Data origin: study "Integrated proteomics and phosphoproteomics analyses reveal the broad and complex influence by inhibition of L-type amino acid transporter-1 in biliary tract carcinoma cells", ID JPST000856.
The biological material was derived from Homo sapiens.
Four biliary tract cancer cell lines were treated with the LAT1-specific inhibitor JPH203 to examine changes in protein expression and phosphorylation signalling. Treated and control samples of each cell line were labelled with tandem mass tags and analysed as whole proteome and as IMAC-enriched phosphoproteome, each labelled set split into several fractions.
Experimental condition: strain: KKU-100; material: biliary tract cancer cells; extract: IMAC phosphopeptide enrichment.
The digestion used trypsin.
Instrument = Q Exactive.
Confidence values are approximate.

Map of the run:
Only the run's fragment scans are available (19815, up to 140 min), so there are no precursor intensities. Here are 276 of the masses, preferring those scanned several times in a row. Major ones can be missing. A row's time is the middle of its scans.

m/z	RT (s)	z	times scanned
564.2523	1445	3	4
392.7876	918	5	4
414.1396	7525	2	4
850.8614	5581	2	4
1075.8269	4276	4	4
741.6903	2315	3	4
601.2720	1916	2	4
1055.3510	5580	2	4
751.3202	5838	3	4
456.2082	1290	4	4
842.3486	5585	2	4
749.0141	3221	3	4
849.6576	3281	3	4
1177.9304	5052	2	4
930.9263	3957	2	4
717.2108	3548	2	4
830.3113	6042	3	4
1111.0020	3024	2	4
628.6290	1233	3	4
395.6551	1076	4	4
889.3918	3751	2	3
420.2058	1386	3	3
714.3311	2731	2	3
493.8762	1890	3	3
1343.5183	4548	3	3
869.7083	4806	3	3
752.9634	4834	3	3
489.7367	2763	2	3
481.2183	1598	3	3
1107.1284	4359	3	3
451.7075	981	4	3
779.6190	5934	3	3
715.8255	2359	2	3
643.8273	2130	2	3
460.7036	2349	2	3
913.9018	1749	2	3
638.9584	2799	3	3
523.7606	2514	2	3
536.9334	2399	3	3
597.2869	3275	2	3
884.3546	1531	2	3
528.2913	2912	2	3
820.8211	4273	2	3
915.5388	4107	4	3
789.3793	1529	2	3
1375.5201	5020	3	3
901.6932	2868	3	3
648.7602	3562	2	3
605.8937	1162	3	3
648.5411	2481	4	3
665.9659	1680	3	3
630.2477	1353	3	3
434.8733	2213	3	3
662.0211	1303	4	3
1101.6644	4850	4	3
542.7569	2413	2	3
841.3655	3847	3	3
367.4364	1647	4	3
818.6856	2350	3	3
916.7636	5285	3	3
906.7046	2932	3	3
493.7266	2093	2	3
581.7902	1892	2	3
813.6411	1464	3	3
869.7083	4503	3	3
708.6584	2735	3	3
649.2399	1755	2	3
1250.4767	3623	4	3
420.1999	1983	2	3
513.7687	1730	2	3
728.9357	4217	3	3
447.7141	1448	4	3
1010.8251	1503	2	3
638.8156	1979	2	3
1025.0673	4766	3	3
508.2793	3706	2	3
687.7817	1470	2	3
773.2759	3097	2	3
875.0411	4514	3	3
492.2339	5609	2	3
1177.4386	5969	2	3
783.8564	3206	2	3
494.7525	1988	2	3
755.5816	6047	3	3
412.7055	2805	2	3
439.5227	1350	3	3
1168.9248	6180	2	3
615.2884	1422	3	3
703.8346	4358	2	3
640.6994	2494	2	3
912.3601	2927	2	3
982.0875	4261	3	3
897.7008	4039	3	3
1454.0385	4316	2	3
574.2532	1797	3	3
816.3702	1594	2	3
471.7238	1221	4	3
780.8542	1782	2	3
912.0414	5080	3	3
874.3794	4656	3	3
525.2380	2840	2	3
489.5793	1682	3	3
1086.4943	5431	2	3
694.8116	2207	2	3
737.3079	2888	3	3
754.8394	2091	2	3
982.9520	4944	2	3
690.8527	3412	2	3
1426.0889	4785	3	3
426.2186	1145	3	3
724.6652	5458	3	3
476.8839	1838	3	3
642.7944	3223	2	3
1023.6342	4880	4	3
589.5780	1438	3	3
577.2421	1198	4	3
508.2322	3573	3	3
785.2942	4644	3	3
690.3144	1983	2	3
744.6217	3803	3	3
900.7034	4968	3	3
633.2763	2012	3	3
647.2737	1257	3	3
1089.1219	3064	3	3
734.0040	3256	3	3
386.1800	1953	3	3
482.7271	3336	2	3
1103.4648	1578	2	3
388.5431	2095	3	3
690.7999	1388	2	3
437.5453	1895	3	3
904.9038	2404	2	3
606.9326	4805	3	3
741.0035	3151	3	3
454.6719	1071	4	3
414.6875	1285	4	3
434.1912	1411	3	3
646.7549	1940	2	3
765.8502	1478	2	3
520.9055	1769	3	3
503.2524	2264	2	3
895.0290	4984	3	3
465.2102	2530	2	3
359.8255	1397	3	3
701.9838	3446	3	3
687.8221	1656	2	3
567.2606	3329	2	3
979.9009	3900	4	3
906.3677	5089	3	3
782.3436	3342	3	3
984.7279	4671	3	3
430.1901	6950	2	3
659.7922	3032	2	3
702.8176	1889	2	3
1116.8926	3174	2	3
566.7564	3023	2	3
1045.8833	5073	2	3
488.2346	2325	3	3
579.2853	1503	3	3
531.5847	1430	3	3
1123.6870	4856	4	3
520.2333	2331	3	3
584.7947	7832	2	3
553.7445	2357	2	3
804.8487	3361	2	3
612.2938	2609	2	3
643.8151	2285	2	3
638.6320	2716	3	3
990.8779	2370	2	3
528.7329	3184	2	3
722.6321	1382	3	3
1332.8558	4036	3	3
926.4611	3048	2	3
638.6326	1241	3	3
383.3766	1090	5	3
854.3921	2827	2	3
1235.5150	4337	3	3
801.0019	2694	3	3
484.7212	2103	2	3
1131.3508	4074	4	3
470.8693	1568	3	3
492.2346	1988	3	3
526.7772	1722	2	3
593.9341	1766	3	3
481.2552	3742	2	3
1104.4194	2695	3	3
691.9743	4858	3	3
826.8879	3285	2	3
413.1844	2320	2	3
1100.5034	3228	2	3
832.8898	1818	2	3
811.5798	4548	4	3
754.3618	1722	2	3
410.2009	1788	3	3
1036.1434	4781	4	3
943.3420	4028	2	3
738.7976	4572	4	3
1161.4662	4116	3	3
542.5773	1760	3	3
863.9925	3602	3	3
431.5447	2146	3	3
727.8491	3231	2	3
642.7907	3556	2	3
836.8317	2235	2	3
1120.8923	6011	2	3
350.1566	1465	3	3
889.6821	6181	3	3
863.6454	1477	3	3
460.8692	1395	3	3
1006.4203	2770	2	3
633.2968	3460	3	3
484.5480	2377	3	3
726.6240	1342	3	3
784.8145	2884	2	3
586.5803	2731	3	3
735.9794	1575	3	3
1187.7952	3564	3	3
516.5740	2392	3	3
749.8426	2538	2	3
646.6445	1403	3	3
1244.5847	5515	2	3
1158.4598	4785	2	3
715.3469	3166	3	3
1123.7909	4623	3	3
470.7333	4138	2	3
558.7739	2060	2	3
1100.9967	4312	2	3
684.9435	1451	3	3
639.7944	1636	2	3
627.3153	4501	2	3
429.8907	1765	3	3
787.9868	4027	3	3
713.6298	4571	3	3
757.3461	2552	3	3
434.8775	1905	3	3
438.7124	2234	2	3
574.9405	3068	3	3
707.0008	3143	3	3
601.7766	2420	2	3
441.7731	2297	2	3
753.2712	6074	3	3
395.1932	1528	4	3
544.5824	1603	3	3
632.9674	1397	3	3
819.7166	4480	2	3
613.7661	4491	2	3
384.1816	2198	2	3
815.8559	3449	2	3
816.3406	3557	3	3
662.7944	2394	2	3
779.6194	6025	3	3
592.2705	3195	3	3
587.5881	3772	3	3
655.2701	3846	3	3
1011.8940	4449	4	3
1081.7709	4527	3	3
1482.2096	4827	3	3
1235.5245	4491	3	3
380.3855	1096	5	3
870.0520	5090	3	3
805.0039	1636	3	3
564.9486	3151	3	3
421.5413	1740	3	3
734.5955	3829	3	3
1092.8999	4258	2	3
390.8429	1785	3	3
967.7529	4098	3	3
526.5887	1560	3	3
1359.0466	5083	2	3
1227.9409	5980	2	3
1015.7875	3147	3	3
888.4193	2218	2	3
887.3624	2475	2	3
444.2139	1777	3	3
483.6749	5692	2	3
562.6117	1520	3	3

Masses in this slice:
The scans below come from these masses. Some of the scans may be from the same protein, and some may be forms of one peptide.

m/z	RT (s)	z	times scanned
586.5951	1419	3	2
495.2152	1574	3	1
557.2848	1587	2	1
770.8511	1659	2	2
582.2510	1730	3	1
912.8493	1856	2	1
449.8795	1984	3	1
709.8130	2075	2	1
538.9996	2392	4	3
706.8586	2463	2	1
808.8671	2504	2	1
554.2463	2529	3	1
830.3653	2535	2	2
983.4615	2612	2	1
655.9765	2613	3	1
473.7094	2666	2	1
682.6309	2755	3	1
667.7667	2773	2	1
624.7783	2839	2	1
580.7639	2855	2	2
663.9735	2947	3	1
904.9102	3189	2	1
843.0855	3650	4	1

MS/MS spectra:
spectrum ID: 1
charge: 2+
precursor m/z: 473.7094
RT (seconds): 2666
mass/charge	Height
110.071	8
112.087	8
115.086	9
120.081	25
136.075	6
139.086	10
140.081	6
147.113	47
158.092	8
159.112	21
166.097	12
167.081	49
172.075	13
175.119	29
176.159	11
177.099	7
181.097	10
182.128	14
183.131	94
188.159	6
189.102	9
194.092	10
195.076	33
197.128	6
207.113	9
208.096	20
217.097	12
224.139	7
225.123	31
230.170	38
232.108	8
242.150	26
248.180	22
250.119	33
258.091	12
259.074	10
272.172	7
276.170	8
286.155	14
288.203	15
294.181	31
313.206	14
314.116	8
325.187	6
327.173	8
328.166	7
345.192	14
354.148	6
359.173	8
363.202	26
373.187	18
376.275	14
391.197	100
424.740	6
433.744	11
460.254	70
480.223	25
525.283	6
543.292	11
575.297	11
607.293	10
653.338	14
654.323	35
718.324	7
Best candidate: unidentified

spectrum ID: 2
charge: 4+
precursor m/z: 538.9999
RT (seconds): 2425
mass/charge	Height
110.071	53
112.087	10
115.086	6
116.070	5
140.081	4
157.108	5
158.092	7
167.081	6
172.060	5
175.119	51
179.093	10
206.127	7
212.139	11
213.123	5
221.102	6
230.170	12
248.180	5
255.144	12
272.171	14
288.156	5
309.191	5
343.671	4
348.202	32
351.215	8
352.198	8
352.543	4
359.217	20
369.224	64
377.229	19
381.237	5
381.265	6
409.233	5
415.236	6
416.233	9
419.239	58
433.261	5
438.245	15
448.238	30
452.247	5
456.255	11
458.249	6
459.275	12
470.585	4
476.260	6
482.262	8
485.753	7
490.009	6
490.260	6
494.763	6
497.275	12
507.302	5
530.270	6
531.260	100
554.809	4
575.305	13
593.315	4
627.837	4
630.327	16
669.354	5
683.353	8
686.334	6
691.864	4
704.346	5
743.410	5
Best candidate: (tmt)-EGDVLRRS(ph)EEHS(ph)PPR
P(correct): 99%
Source protein: RNA-binding protein 12B (RBM12B, Q8IXT5)
Fragment assignments: 175.12 -> y1; 272.17 -> y2; 369.22 -> y3; 416.23 -> b2; 531.26 -> b3; 630.33 -> b4; 743.41 -> b5; 352.54 -> b7^3; 157.11 -> y1-H2O; 158.09 -> y1-NH3; 255.14 -> y2-NH3; 351.22 -> y3-H2O; 352.20 -> y3-NH3; 438.25 -> y4-H3PO4; 575.31 -> y5-H3PO4; 288.16 -> y5-H3PO4^2; 704.35 -> y6-H3PO4; 691.86 -> b10-H3PO4^2; 110.07 -> imm. H; 112.09 -> imm. R-NH3; 230.17 -> cleaved tag

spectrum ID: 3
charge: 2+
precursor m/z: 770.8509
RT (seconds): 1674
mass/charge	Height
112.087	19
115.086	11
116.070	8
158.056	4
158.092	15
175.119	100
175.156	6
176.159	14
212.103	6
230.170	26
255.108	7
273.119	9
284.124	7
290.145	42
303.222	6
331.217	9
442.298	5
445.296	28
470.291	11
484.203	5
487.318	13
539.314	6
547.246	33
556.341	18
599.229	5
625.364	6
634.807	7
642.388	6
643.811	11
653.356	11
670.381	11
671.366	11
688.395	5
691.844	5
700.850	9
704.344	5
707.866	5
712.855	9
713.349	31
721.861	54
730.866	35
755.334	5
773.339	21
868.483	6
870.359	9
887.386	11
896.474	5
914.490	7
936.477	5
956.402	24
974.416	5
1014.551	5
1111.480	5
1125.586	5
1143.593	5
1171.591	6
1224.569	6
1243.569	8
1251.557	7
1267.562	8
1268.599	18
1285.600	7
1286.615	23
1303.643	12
Best candidate: (tmt)-TRS(ph)NPEGAEDR
P(correct): 99%
Source protein: BRISC and BRCA1-A complex member 1 (BABAM1, Q9NWV8)
Fragment assignments: 175.12 -> y1; 290.15 -> y2; 547.25 -> y5; 773.34 -> y7; 887.39 -> y8; 331.22 -> b1; 487.32 -> b2; 1251.56 -> b9; 158.09 -> y1-NH3; 273.12 -> y2-NH3; 755.33 -> y7-H2O; 870.36 -> y8-NH3; 956.40 -> y9-H3PO4; 470.29 -> b2-NH3; 556.34 -> b3-H3PO4; 670.38 -> b4-H3PO4; 896.47 -> b6-H3PO4; 1268.60 -> b10-H3PO4; 634.81 -> b10-H3PO4^2; 303.22 -> a1; 721.86 -> p-H3PO4^2; 212.10 -> NP internal; 284.12 -> PEG internal; 484.20 -> PEGAE internal; 599.23 -> PEGAED internal; 112.09 -> imm. R-NH3; 230.17 -> cleaved tag

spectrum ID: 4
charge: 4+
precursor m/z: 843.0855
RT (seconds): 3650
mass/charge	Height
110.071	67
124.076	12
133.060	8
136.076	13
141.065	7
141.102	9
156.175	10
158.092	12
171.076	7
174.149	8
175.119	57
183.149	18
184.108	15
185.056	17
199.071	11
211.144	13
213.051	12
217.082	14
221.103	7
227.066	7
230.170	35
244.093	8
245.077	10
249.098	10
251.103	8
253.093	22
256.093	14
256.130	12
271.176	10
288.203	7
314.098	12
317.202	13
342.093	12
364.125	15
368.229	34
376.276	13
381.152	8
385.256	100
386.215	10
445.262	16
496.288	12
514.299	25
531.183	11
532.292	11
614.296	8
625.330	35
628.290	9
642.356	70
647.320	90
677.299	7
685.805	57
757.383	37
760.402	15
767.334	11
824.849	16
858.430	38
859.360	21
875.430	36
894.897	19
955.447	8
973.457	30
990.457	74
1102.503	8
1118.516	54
Best candidate: (tmt)-SQSDLDDQHDYDS(ph)VAS(ph)DEDTDQEPLR
P(correct): 99%
Source protein: ARF GTPase-activating protein GIT1 (GIT1, Q9Y2X7)
Fragment assignments: 175.12 -> y1; 288.20 -> y2; 385.26 -> y3; 514.30 -> y4; 642.36 -> y5; 757.38 -> y6; 858.43 -> y7; 973.46 -> y8; 1102.50 -> y9; 317.20 -> b1; 445.26 -> b2; 532.29 -> b3; 647.32 -> b4; 760.40 -> b5; 875.43 -> b6; 990.46 -> b7; 1118.52 -> b8; 628.29 -> b9^2; 685.81 -> b10^2; 767.33 -> b11^2; 824.85 -> b12^2; 158.09 -> y1-NH3; 271.18 -> y2-NH3; 368.23 -> y3-NH3; 496.29 -> y4-H2O; 625.33 -> y5-NH3; 955.45 -> y8-H2O; 859.36 -> b13-H3PO4^2; 183.15 -> PL-CO internal; 199.07 -> DT-H2O internal; 211.14 -> PL internal; 217.08 -> DT internal; 227.07 -> DE-H2O internal; 244.09 -> DQ internal; 245.08 -> DE internal; 253.09 -> HD internal; 381.15 -> DQH internal; 531.18 -> HDYD internal; 110.07 -> imm. H; 136.08 -> imm. Y; 230.17 -> cleaved tag

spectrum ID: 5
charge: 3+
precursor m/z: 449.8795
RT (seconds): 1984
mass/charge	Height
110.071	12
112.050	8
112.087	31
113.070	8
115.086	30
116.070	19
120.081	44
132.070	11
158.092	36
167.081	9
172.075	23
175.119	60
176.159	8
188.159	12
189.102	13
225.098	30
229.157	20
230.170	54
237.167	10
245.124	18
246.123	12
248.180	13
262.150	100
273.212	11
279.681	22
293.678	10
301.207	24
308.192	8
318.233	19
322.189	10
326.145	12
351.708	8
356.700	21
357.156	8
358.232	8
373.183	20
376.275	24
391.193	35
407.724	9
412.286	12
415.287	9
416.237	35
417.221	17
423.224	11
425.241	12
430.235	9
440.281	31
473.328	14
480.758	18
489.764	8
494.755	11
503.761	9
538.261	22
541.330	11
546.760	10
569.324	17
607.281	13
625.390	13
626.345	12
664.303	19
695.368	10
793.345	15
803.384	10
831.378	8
Best candidate: (tmt)-AREGS(ph)FESR
P(correct): 99%
Source protein: 1-phosphatidylinositol 4,5-bisphosphate phosphodiesterase gamma-1 (PLCG1, P19174)
Fragment assignments: 175.12 -> y1; 262.15 -> y2; 391.19 -> y3; 538.26 -> y4; 301.21 -> b1; 229.16 -> b2^2; 293.68 -> b3^2; 322.19 -> b4^2; 158.09 -> y1-NH3; 245.12 -> y2-NH3; 373.18 -> y3-H2O; 607.28 -> y5-H3PO4; 664.30 -> y6-H3PO4; 440.28 -> b2-NH3; 569.32 -> b3-NH3; 626.35 -> b4-NH3; 793.35 -> b5-NH3; 356.70 -> b5-H3PO4^2; 430.24 -> b6-H3PO4^2; 494.76 -> b7-H3PO4^2; 273.21 -> a1; 417.22 -> p-H3PO4^3; 112.09 -> imm. R-NH3; 120.08 -> imm. F; 230.17 -> cleaved tag

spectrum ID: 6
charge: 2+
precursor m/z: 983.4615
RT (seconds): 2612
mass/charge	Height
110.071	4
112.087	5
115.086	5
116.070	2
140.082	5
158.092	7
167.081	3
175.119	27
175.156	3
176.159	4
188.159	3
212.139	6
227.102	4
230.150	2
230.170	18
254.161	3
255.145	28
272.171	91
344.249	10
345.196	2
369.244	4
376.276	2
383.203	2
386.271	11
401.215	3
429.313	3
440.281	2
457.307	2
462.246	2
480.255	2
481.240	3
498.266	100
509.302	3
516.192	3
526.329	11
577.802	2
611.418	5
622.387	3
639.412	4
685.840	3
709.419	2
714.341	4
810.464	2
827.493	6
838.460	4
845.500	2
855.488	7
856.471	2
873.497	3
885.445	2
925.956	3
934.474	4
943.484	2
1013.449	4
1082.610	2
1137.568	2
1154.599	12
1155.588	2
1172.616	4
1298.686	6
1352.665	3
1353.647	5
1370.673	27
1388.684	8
Best candidate: (tmt)-RAS(ph)ISEPSDTDPEPR
P(correct): 60%
Competing matches: (tmt)-RASISEPS(ph)DTDPEPR 30%; (tmt)-RASIS(ph)EPSDTDPEPR 5%
Source protein: Serine/threonine-protein kinase 11-interacting protein (STK11IP, Q8N1F8)
Fragment assignments (first sequence): 175.12 -> y1; 272.17 -> y2; 401.22 -> y3; 498.27 -> y4; 714.34 -> y6; 1013.45 -> y9; 386.27 -> b1; 457.31 -> b2; 158.09 -> y1-NH3; 254.16 -> y2-H2O; 255.15 -> y2-NH3; 383.20 -> y3-H2O; 480.26 -> y4-H2O; 481.24 -> y4-NH3; 440.28 -> b2-NH3; 526.33 -> b3-H3PO4; 639.41 -> b4-H3PO4; 855.49 -> b6-H3PO4; 1154.60 -> b9-H3PO4; 577.80 -> b9-H3PO4^2; 1370.67 -> b11-H3PO4; 685.84 -> b11-H3PO4^2; 429.31 -> a2; 934.47 -> p-H3PO4^2; 227.10 -> EP internal; 516.19 -> PSDTD internal; 112.09 -> imm. R-NH3; 230.17 -> cleaved tag

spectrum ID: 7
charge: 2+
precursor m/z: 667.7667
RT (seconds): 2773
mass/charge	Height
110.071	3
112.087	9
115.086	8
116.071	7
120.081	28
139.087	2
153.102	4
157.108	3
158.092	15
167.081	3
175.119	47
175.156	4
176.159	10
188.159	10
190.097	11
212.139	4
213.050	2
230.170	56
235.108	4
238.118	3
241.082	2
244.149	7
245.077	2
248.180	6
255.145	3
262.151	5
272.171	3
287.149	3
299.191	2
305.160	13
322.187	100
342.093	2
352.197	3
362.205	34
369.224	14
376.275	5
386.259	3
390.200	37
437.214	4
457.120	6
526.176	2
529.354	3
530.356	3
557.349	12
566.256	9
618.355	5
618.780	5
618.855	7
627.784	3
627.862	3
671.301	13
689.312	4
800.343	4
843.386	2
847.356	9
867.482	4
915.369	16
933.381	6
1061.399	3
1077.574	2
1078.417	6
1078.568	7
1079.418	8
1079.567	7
Best candidate: (tmt)-C(cam)PS(ph)DEDFR
P(correct): 99%
Source protein: RNA-binding protein 12B (RBM12B, Q8IXT5)
Fragment assignments: 175.12 -> y1; 322.19 -> y2; 437.21 -> y3; 566.26 -> y4; 390.20 -> b1; 157.11 -> y1-H2O; 158.09 -> y1-NH3; 305.16 -> y2-NH3; 847.36 -> y7-H3PO4; 671.30 -> b4-H3PO4; 800.34 -> b5-H3PO4; 915.37 -> b6-H3PO4; 362.21 -> a1; 618.78 -> p-H3PO4^2; 245.08 -> DE internal; 112.09 -> imm. R-NH3; 120.08 -> imm. F; 230.17 -> cleaved tag

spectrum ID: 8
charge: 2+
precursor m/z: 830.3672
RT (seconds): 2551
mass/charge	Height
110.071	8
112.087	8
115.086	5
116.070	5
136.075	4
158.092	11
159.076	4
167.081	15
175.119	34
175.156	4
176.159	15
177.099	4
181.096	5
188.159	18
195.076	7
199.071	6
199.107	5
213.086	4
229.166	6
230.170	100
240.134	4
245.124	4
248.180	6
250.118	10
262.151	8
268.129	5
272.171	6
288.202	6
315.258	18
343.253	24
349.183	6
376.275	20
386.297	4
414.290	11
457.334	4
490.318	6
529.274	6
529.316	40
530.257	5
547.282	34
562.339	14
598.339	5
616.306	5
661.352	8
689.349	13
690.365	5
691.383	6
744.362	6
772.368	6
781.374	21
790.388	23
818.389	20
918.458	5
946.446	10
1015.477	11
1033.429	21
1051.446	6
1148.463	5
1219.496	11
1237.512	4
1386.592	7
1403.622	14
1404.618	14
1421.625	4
Best candidate: (tmt)-LADC(cam)EQS(ph)PTSSR
P(correct): 99%
Source protein: Cadherin EGF LAG seven-pass G-type receptor 1 (CELSR1, Q9NYQ6)
Fragment assignments: 175.12 -> y1; 262.15 -> y2; 349.18 -> y3; 547.28 -> y5; 343.25 -> b1; 414.29 -> b2; 529.32 -> b3; 689.35 -> b4; 818.39 -> b5; 946.45 -> b6; 158.09 -> y1-NH3; 245.12 -> y2-NH3; 529.27 -> y5-H2O; 530.26 -> y5-NH3; 616.31 -> y6-H3PO4; 744.36 -> y7-H3PO4; 1033.43 -> y9-H3PO4; 1148.46 -> y10-H3PO4; 1219.50 -> y11-H3PO4; 1015.48 -> b7-H3PO4; 315.26 -> a1; 386.30 -> a2; 661.35 -> a4; 918.46 -> a6; 781.37 -> p-H3PO4^2; 181.10 -> PT-H2O internal; 199.11 -> PT internal; 112.09 -> imm. R-NH3; 230.17 -> cleaved tag

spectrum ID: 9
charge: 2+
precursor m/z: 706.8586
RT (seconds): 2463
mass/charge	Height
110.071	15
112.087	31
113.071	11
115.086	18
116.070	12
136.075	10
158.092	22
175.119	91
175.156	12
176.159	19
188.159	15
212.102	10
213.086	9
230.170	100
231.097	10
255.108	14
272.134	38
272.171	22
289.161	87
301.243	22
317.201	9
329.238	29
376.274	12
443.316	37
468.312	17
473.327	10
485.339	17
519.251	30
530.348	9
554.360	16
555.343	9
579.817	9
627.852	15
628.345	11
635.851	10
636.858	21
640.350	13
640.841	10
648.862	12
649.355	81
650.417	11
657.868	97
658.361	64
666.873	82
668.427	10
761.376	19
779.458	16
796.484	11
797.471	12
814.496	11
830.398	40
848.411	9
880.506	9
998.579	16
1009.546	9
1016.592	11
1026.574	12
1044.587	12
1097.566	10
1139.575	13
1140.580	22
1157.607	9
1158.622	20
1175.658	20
Best candidate: (tmt)-VRSLET(ph)ENR
P(correct): 65%
Competing matches: (tmt)-VRS(ph)LETENR 35%
Source protein: Keratin, type I cytoskeletal 18 (KRT18, P05783) (or a close relative)
Fragment assignments (first sequence): 175.12 -> y1; 289.16 -> y2; 329.24 -> b1; 485.34 -> b2; 814.50 -> b5; 158.09 -> y1-NH3; 272.13 -> y2-NH3; 830.40 -> y7-H3PO4; 468.31 -> b2-NH3; 554.36 -> b3-H2O; 555.34 -> b3-NH3; 668.43 -> b4-NH3; 796.48 -> b5-H2O; 797.47 -> b5-NH3; 1026.57 -> b7-H3PO4; 301.24 -> a1; 657.87 -> p-H3PO4^2; 112.09 -> imm. R-NH3; 230.17 -> cleaved tag

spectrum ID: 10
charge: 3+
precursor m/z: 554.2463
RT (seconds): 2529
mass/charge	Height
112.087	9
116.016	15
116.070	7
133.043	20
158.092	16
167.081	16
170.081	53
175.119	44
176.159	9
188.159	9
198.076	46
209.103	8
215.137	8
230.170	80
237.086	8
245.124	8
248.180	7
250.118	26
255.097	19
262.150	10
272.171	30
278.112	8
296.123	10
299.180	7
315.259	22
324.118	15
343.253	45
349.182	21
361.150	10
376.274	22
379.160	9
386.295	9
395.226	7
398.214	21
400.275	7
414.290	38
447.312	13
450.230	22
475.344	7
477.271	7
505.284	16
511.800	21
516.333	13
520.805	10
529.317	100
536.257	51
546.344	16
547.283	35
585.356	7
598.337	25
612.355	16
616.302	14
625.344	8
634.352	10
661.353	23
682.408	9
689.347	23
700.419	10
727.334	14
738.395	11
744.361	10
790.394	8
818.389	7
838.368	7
Best candidate: (tmt)-LADC(cam)EQS(ph)PTSSR at M+1
P(correct): 99%
Source protein: Cadherin EGF LAG seven-pass G-type receptor 1 (CELSR1, Q9NYQ6)
Fragment assignments: 175.12 -> y1; 262.15 -> y2; 349.18 -> y3; 450.23 -> y4; 547.28 -> y5; 343.25 -> b1; 414.29 -> b2; 529.32 -> b3; 689.35 -> b4; 818.39 -> b5; 158.09 -> y1-NH3; 245.12 -> y2-NH3; 616.30 -> y6-H3PO4; 744.36 -> y7-H3PO4; 315.26 -> a1; 386.30 -> a2; 661.35 -> a4; 790.39 -> a5; 112.09 -> imm. R-NH3; 133.04 -> imm. C(cam); 230.17 -> cleaved tag

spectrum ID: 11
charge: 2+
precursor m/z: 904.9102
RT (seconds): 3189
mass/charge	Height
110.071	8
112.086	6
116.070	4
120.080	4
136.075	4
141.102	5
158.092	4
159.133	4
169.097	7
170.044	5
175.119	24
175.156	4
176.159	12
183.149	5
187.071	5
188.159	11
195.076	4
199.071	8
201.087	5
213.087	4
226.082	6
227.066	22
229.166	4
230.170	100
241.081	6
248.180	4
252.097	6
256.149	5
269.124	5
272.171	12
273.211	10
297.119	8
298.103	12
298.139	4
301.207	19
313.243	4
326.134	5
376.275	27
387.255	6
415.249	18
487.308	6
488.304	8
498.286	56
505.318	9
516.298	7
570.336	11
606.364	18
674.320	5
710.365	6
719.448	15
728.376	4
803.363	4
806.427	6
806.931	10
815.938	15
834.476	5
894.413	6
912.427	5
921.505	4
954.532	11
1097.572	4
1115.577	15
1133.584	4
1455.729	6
Best candidate: (tmt)-ANT(ph)PDS(ph)DITEK(tmt)
P(correct): 99%
Source protein: SWI/SNF-related matrix-associated actin-dependent regulator of chromatin subfamily A containing DEAD/H box 1 (SMARCAD1, Q9H4L7)
Fragment assignments: 376.28 -> y1; 505.32 -> y2; 606.36 -> y3; 719.45 -> y4; 834.48 -> y5; 301.21 -> b1; 415.25 -> b2; 487.31 -> y2-H2O; 1115.58 -> y8-H3PO4; 498.29 -> b3-H3PO4; 710.37 -> b5-H3PO4; 273.21 -> a1; 387.26 -> a2; 230.17 -> cleaved tag

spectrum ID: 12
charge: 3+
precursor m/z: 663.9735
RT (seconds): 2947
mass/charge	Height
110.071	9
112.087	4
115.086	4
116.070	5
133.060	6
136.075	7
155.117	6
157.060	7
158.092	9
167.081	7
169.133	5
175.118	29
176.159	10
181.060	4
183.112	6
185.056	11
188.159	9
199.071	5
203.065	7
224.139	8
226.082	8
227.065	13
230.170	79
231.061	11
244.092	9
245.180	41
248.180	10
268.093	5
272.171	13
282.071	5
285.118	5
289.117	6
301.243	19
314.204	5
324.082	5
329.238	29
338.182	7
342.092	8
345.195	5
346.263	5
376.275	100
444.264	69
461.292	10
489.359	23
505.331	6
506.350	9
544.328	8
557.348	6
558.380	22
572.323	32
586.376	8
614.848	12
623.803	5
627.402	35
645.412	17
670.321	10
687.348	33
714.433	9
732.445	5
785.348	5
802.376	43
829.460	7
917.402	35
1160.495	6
Best candidate: (tmt)-VDQDDDQDSSS(ph)LK(tmt)
P(correct): 85%
Competing matches: (tmt)-VDQDDDQDSS(ph)SLK(tmt) 10%
Source protein: RING finger protein 214 (RNF214, Q8ND24)
Fragment assignments (first sequence): 376.28 -> y1; 489.36 -> y2; 245.18 -> y2^2; 329.24 -> b1; 444.26 -> b2; 572.32 -> b3; 687.35 -> b4; 802.38 -> b5; 917.40 -> b6; 1160.50 -> b8; 558.38 -> y3-H3PO4; 645.41 -> y4-H3PO4; 732.45 -> y5-H3PO4; 670.32 -> b4-NH3; 785.35 -> b5-NH3; 301.24 -> a1; 544.33 -> a3; 185.06 -> DS-H2O internal; 203.07 -> DS internal; 231.06 -> DD internal; 244.09 -> DQ internal; 230.17 -> cleaved tag

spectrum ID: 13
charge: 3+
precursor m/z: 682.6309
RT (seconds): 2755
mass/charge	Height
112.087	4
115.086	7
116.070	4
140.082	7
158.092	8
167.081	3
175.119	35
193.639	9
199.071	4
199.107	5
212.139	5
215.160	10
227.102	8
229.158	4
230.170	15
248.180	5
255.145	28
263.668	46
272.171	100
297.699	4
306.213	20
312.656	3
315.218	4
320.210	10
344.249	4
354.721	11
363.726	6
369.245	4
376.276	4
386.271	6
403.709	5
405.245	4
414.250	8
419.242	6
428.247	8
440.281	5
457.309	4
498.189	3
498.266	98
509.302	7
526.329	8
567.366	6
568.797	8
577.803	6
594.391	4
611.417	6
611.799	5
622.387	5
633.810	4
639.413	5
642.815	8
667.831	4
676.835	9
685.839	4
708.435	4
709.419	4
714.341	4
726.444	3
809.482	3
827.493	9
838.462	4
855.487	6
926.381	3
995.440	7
Best candidate: (tmt)-RAS(ph)ISEPS(ph)DTDPEPR
P(correct): 70%
Competing matches: (tmt)-RAS(ph)ISEPSDT(ph)DPEPR 25%
Source protein: Serine/threonine-protein kinase 11-interacting protein (STK11IP, Q8N1F8)
Fragment assignments (first sequence): 175.12 -> y1; 272.17 -> y2; 498.27 -> y4; 714.34 -> y6; 386.27 -> b1; 193.64 -> b1^2; 457.31 -> b2; 229.16 -> b2^2; 312.66 -> b3^2; 158.09 -> y1-NH3; 255.15 -> y2-NH3; 995.44 -> y9-H3PO4; 440.28 -> b2-NH3; 526.33 -> b3-H3PO4; 263.67 -> b3-H3PO4^2; 639.41 -> b4-H3PO4; 320.21 -> b4-H3PO4^2; 726.44 -> b5-H3PO4; 363.73 -> b5-H3PO4^2; 403.71 -> b5-H2O^2; 855.49 -> b6-H3PO4; 428.25 -> b6-H3PO4^2; 199.11 -> EP-CO internal; 227.10 -> EP internal; 112.09 -> imm. R-NH3; 230.17 -> cleaved tag

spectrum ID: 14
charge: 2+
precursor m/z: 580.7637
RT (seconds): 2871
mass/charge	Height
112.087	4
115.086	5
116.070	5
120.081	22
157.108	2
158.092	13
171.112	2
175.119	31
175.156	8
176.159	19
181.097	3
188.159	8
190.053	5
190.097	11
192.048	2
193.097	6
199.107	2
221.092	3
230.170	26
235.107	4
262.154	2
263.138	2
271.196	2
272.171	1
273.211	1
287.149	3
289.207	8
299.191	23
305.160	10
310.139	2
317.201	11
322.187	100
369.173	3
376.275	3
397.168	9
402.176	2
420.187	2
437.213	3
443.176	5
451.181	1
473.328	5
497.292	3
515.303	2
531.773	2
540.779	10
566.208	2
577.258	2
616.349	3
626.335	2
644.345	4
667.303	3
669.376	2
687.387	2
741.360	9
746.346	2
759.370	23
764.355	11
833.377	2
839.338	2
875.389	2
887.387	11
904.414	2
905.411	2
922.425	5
Best candidate: (tmt)-S(ph)PTEDFR
P(correct): 99%
Source protein: RNA-binding protein 12B (RBM12B, Q8IXT5)
Fragment assignments: 175.12 -> y1; 322.19 -> y2; 437.21 -> y3; 667.30 -> y5; 764.36 -> y6; 397.17 -> b1; 839.34 -> b5; 157.11 -> y1-H2O; 158.09 -> y1-NH3; 305.16 -> y2-NH3; 420.19 -> y3-NH3; 746.35 -> y6-H2O; 497.29 -> b3-H3PO4; 577.26 -> b3-H2O; 626.34 -> b4-H3PO4; 741.36 -> b5-H3PO4; 369.17 -> a1; 531.77 -> p-H3PO4^2; 171.11 -> PT-CO internal; 181.10 -> PT-H2O internal; 199.11 -> PT internal; 443.18 -> PTED internal; 112.09 -> imm. R-NH3; 120.08 -> imm. F; 230.17 -> cleaved tag

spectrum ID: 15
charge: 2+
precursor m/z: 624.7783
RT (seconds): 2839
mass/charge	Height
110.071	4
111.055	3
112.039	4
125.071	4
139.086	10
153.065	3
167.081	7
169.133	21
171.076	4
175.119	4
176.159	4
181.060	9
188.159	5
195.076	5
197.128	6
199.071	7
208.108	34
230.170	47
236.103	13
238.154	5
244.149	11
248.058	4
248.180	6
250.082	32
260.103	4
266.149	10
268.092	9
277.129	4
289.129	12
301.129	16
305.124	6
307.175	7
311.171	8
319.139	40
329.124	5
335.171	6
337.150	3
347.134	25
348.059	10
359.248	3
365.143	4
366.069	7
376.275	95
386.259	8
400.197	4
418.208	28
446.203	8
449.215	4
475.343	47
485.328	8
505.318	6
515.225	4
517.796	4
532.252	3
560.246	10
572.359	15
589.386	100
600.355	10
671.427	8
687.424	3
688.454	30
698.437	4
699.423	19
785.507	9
Best candidate: (ac)-S(ph)SS(ph)PVNVK(tmt)
P(correct): 50%
Competing matches: (ac)-SS(ph)S(ph)PVNVK(tmt) 50%
Source protein: Heterogeneous nuclear ribonucleoprotein U (HNRNPU, Q00839)
Fragment assignments (first sequence): 376.28 -> y1; 475.34 -> y2; 589.39 -> y3; 688.45 -> y4; 785.51 -> y5; 359.25 -> y1-NH3; 572.36 -> y3-NH3; 671.43 -> y4-NH3; 199.07 -> b2-H3PO4; 366.07 -> b3-H3PO4; 311.17 -> PVN internal; 230.17 -> cleaved tag

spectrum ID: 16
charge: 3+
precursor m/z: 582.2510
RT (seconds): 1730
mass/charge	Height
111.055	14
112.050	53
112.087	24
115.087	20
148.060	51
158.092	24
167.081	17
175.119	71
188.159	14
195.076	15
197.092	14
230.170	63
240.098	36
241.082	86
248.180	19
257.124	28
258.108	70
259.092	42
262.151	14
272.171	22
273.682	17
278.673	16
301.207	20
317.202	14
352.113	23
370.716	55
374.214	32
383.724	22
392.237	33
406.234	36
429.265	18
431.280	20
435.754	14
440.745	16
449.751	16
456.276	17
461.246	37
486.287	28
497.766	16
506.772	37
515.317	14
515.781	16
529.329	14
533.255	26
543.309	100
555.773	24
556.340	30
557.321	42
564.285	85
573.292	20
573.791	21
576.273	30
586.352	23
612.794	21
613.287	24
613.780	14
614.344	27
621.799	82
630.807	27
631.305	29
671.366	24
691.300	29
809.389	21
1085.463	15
Best candidate: (tmt)-AAGGGAGSS(ph)EDDAQSR
P(correct): 60%
Competing matches: (tmt)-AAGGGAGS(ph)SEDDAQSR 40%
Source protein: Golgi phosphoprotein 3 (GOLPH3, Q9H4A6)
Fragment assignments (first sequence): 175.12 -> y1; 262.15 -> y2; 461.25 -> y4; 576.27 -> y5; 691.30 -> y6; 301.21 -> b1; 429.27 -> b3; 486.29 -> b4; 543.31 -> b5; 614.34 -> b6; 671.37 -> b7; 158.09 -> y1-NH3; 515.32 -> a5; 586.35 -> a6; 112.09 -> imm. R-NH3; 230.17 -> cleaved tag

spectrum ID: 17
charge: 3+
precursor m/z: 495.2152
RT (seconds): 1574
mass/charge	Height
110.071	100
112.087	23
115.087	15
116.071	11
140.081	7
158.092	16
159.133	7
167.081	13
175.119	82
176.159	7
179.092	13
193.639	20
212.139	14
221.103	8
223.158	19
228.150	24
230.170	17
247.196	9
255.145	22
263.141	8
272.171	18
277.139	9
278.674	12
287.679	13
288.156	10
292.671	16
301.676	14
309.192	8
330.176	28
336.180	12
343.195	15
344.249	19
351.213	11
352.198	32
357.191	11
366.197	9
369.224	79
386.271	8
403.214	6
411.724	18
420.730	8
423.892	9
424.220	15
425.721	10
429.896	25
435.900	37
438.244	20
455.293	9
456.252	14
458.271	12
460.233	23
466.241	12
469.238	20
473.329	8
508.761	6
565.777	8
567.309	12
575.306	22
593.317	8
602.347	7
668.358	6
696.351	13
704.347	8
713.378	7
Relative to scan 2, the neutral mass is about 669.35 Da lighter. The peaks in common include that scan's y1, y2 and y3.
Best candidate: (tmt)-RS(ph)EEHS(ph)PPR
P(correct): 99%
Source protein: RNA-binding protein 12B (RBM12B, Q8IXT5)
Fragment assignments: 175.12 -> y1; 272.17 -> y2; 369.22 -> y3; 386.27 -> b1; 193.64 -> b1^2; 277.14 -> b2^2; 158.09 -> y1-NH3; 255.15 -> y2-NH3; 351.21 -> y3-H2O; 352.20 -> y3-NH3; 438.24 -> y4-H3PO4; 575.31 -> y5-H3PO4; 288.16 -> y5-H3PO4^2; 704.35 -> y6-H3PO4; 455.29 -> b2-H3PO4; 228.15 -> b2-H3PO4^2; 292.67 -> b3-H3PO4^2; 713.38 -> b4-H3PO4; 357.19 -> b4-H3PO4^2; 425.72 -> b5-H3PO4^2; 110.07 -> imm. H; 112.09 -> imm. R-NH3; 230.17 -> cleaved tag

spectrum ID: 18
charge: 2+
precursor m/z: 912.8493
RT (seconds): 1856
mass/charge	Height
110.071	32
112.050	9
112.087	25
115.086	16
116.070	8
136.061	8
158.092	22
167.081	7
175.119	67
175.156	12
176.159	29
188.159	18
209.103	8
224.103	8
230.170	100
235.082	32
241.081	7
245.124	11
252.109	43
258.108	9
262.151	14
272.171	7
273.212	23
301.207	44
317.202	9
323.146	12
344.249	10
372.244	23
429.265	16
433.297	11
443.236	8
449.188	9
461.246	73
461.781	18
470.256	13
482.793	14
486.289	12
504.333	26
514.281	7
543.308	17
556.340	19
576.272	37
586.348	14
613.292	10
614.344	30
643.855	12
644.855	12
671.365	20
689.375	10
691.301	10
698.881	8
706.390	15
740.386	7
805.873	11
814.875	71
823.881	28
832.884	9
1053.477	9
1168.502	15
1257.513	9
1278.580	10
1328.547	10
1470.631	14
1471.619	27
Best candidate: (tmt)-AAGGGAGS(ph)S(ph)EDDAQSR
P(correct): 90%
Source protein: Golgi phosphoprotein 3 (GOLPH3, Q9H4A6)
Fragment assignments: 175.12 -> y1; 262.15 -> y2; 461.25 -> y4; 576.27 -> y5; 691.30 -> y6; 301.21 -> b1; 372.24 -> b2; 429.27 -> b3; 486.29 -> b4; 543.31 -> b5; 614.34 -> b6; 671.37 -> b7; 158.09 -> y1-NH3; 245.12 -> y2-NH3; 443.24 -> y4-H2O; 740.39 -> b8-H3PO4; 273.21 -> a1; 344.25 -> a2; 586.35 -> a6; 112.09 -> imm. R-NH3; 230.17 -> cleaved tag

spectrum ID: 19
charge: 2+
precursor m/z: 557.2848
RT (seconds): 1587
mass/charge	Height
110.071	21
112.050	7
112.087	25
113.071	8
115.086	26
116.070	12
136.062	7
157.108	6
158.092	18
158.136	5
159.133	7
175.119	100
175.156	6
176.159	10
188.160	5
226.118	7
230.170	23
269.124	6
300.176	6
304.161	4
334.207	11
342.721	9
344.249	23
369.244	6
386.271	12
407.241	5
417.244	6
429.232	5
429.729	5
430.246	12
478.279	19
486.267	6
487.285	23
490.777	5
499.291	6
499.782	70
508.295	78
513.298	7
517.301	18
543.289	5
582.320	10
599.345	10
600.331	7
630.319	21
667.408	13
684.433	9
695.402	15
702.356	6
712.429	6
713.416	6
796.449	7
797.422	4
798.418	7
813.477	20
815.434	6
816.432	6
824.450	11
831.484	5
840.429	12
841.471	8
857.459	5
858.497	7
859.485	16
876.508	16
Best candidate: (tmt)-RSGS(ph)LER
P(correct): 98%
Source protein: RNA-binding protein 12B (RBM12B, Q8IXT5) (or a close relative)
Fragment assignments: 175.12 -> y1; 304.16 -> y2; 417.24 -> y3; 386.27 -> b1; 157.11 -> y1-H2O; 158.09 -> y1-NH3; 486.27 -> y4-H3PO4; 543.29 -> y5-H3PO4; 630.32 -> y6-H3PO4; 513.30 -> b3-NH3; 599.35 -> b4-H3PO4; 300.18 -> b4-H3PO4^2; 712.43 -> b5-H3PO4; 841.47 -> b6-H3PO4; 508.30 -> p-H3PO4^2; 112.09 -> imm. R-NH3; 230.17 -> cleaved tag

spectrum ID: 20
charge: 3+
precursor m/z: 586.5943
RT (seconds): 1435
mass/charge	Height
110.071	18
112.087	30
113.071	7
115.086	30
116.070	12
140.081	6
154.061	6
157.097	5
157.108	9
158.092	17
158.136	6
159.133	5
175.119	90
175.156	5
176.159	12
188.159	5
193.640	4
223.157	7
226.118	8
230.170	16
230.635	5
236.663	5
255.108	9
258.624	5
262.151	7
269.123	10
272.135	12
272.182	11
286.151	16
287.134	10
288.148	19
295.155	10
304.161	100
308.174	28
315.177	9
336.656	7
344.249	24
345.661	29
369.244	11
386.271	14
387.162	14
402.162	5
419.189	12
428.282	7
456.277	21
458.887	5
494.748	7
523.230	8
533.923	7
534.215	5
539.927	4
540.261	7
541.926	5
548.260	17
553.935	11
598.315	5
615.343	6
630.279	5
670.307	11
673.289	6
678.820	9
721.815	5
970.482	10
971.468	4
Best candidate: (tmt)-RS(ph)PSSEDDRDER
P(correct): 35%
Competing matches: (tmt)-RSPS(ph)SEDDRDER 30%; (tmt)-RSPSS(ph)EDDRDER 25%
Source protein: Katanin p80 WD40 repeat-containing subunit B1 (KATNB1, Q9BVA0)
Fragment assignments (first sequence): 175.12 -> y1; 304.16 -> y2; 419.19 -> y3; 288.15 -> y4^2; 345.66 -> y5^2; 386.27 -> b1; 193.64 -> b1^2; 157.11 -> y1-H2O; 158.09 -> y1-NH3; 286.15 -> y2-H2O; 287.13 -> y2-NH3; 402.16 -> y3-NH3; 673.29 -> y5-NH3; 336.66 -> y5-H2O^2; 970.48 -> b7-H3PO4; 678.82 -> b10-H3PO4^2; 553.94 -> p-H3PO4^3; 272.14 -> DR internal; 387.16 -> DDR internal; 112.09 -> imm. R-NH3; 230.17 -> cleaved tag

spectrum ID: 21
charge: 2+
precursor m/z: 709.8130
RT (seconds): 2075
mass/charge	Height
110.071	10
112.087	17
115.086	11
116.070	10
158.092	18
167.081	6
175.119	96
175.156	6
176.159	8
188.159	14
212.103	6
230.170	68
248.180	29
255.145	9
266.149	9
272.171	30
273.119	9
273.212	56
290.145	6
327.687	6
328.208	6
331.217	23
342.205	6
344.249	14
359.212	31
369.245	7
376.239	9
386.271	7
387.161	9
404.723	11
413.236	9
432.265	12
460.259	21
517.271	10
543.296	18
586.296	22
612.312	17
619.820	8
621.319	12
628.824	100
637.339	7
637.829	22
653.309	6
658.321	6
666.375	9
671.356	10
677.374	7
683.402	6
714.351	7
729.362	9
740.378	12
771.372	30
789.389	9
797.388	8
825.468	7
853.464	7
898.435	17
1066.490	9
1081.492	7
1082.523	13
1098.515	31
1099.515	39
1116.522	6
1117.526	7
Best candidate: (tmt)-ETM(ox)QS(ph)LNDR
P(correct): 99%
Source protein: Keratin, type I cytoskeletal 18 (KRT18, P05783) (or a close relative)
Fragment assignments: 175.12 -> y1; 290.15 -> y2; 517.27 -> y4; 359.21 -> b1; 460.26 -> b2; 158.09 -> y1-NH3; 273.12 -> y2-NH3; 387.16 -> y3-NH3; 586.30 -> y5-H3PO4; 714.35 -> y6-H3PO4; 543.30 -> b3-CH4SO; 671.36 -> b4-CH4SO; 331.22 -> a1; 432.27 -> a2; 112.09 -> imm. R-NH3; 230.17 -> cleaved tag

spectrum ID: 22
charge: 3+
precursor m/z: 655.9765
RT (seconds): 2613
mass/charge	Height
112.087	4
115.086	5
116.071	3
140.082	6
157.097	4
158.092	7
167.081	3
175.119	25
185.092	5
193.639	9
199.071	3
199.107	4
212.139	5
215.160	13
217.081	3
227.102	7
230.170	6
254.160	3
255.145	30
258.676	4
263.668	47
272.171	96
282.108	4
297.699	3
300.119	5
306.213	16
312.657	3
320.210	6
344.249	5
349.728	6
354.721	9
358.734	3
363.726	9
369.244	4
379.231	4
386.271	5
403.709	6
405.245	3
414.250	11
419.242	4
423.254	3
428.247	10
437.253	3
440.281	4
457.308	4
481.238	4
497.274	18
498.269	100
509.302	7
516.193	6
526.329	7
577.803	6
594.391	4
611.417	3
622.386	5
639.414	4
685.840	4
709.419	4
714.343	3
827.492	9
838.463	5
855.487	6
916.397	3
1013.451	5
Best candidate: (tmt)-RAS(ph)ISEPSDTDPEPR
P(correct): 99%
Source protein: Serine/threonine-protein kinase 11-interacting protein (STK11IP, Q8N1F8)
Fragment assignments: 175.12 -> y1; 272.17 -> y2; 498.27 -> y4; 714.34 -> y6; 916.40 -> y8; 1013.45 -> y9; 386.27 -> b1; 193.64 -> b1^2; 457.31 -> b2; 312.66 -> b3^2; 158.09 -> y1-NH3; 254.16 -> y2-H2O; 255.15 -> y2-NH3; 481.24 -> y4-NH3; 440.28 -> b2-NH3; 526.33 -> b3-H3PO4; 263.67 -> b3-H3PO4^2; 639.41 -> b4-H3PO4; 320.21 -> b4-H3PO4^2; 363.73 -> b5-H3PO4^2; 403.71 -> b5-H2O^2; 855.49 -> b6-H3PO4; 428.25 -> b6-H3PO4^2; 577.80 -> b9-H3PO4^2; 685.84 -> b11-H3PO4^2; 157.10 -> PS-CO internal; 167.08 -> PS-H2O internal; 185.09 -> PS internal; 199.07 -> SE-H2O internal; 199.11 -> EP-CO internal; 217.08 -> SE internal; 227.10 -> EP internal; 282.11 -> PSD-H2O internal; 300.12 -> PSD internal; 516.19 -> PSDTD internal; 112.09 -> imm. R-NH3; 230.17 -> cleaved tag

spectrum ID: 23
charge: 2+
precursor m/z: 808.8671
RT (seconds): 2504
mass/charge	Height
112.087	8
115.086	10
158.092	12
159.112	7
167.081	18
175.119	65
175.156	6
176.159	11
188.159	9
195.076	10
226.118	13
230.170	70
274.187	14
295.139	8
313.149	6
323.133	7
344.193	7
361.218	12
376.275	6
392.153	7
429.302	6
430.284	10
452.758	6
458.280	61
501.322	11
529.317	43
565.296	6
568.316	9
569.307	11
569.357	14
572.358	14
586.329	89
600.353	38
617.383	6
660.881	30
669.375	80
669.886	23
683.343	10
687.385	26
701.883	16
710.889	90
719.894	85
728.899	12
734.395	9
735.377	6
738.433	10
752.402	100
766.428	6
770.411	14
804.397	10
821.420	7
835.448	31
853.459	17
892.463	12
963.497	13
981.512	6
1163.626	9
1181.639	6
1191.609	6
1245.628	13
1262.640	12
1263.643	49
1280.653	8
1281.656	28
Best candidate: no reliable match

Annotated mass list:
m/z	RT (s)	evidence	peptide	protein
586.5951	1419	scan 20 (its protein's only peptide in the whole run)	(tmt)-RS(ph)PSSEDDRDER (site uncertain)	KATNB1 (rests on one peptide)
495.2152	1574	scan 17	(tmt)-RS(ph)EEHS(ph)PPR	RBM12B
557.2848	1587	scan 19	(tmt)-RSGS(ph)LER	RBM12B (or a close relative)
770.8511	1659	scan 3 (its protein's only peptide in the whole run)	(tmt)-TRS(ph)NPEGAEDR	BABAM1 (rests on one peptide)
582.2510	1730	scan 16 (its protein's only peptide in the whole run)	(tmt)-AAGGGAGSS(ph)EDDAQSR (site uncertain)	GOLPH3 (rests on one peptide)
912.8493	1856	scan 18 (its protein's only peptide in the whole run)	(tmt)-AAGGGAGS(ph)S(ph)EDDAQSR	GOLPH3 (rests on one peptide)
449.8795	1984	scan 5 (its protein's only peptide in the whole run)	(tmt)-AREGS(ph)FESR	PLCG1 (rests on one peptide)
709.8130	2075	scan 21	(tmt)-ETM(ox)QS(ph)LNDR	KRT18 (or a close relative)
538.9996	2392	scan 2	(tmt)-EGDVLRRS(ph)EEHS(ph)PPR	RBM12B
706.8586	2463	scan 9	(tmt)-VRSLET(ph)ENR (site uncertain)	KRT18 (or a close relative)
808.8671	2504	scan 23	unassigned	-
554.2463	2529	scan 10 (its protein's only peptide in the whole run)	(tmt)-LADC(cam)EQS(ph)PTSSR at M+1	CELSR1 (rests on one peptide)
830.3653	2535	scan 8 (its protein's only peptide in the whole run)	(tmt)-LADC(cam)EQS(ph)PTSSR	CELSR1 (rests on one peptide)
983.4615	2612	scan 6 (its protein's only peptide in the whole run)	(tmt)-RAS(ph)ISEPSDTDPEPR (site uncertain)	STK11IP (rests on one peptide)
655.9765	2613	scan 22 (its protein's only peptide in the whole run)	(tmt)-RAS(ph)ISEPSDTDPEPR	STK11IP (rests on one peptide)
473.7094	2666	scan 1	unassigned	-
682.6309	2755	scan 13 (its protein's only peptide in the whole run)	(tmt)-RAS(ph)ISEPS(ph)DTDPEPR (site uncertain)	STK11IP (rests on one peptide)
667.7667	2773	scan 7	(tmt)-C(cam)PS(ph)DEDFR	RBM12B
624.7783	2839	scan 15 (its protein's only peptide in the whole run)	(ac)-S(ph)SS(ph)PVNVK(tmt) (site uncertain)	HNRNPU (rests on one peptide)
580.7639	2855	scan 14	(tmt)-S(ph)PTEDFR	RBM12B
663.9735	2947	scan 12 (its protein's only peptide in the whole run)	(tmt)-VDQDDDQDSSS(ph)LK(tmt) (site uncertain)	RNF214 (rests on one peptide)
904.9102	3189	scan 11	(tmt)-ANT(ph)PDS(ph)DITEK(tmt)	SMARCAD1
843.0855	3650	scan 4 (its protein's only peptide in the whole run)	(tmt)-SQSDLDDQHDYDS(ph)VAS(ph)DEDTDQEPLR	GIT1 (rests on one peptide)

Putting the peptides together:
- Scans 2, 7, 14, 17 and 19: 5 peptides of RNA-binding protein 12B (RBM12B, Q8IXT5). These scans cover residues 243-257, 374-380, 638-644 and 837-844 of its 1001 residues. 1 of the peptides could also come from a close relative.
- Scans 9 and 21: 2 peptides of Keratin, type I cytoskeletal 18 (KRT18, P05783). These scans cover residues 82-90 and 98-106 of its 430 residues. 1 of the peptides could also come from a close relative.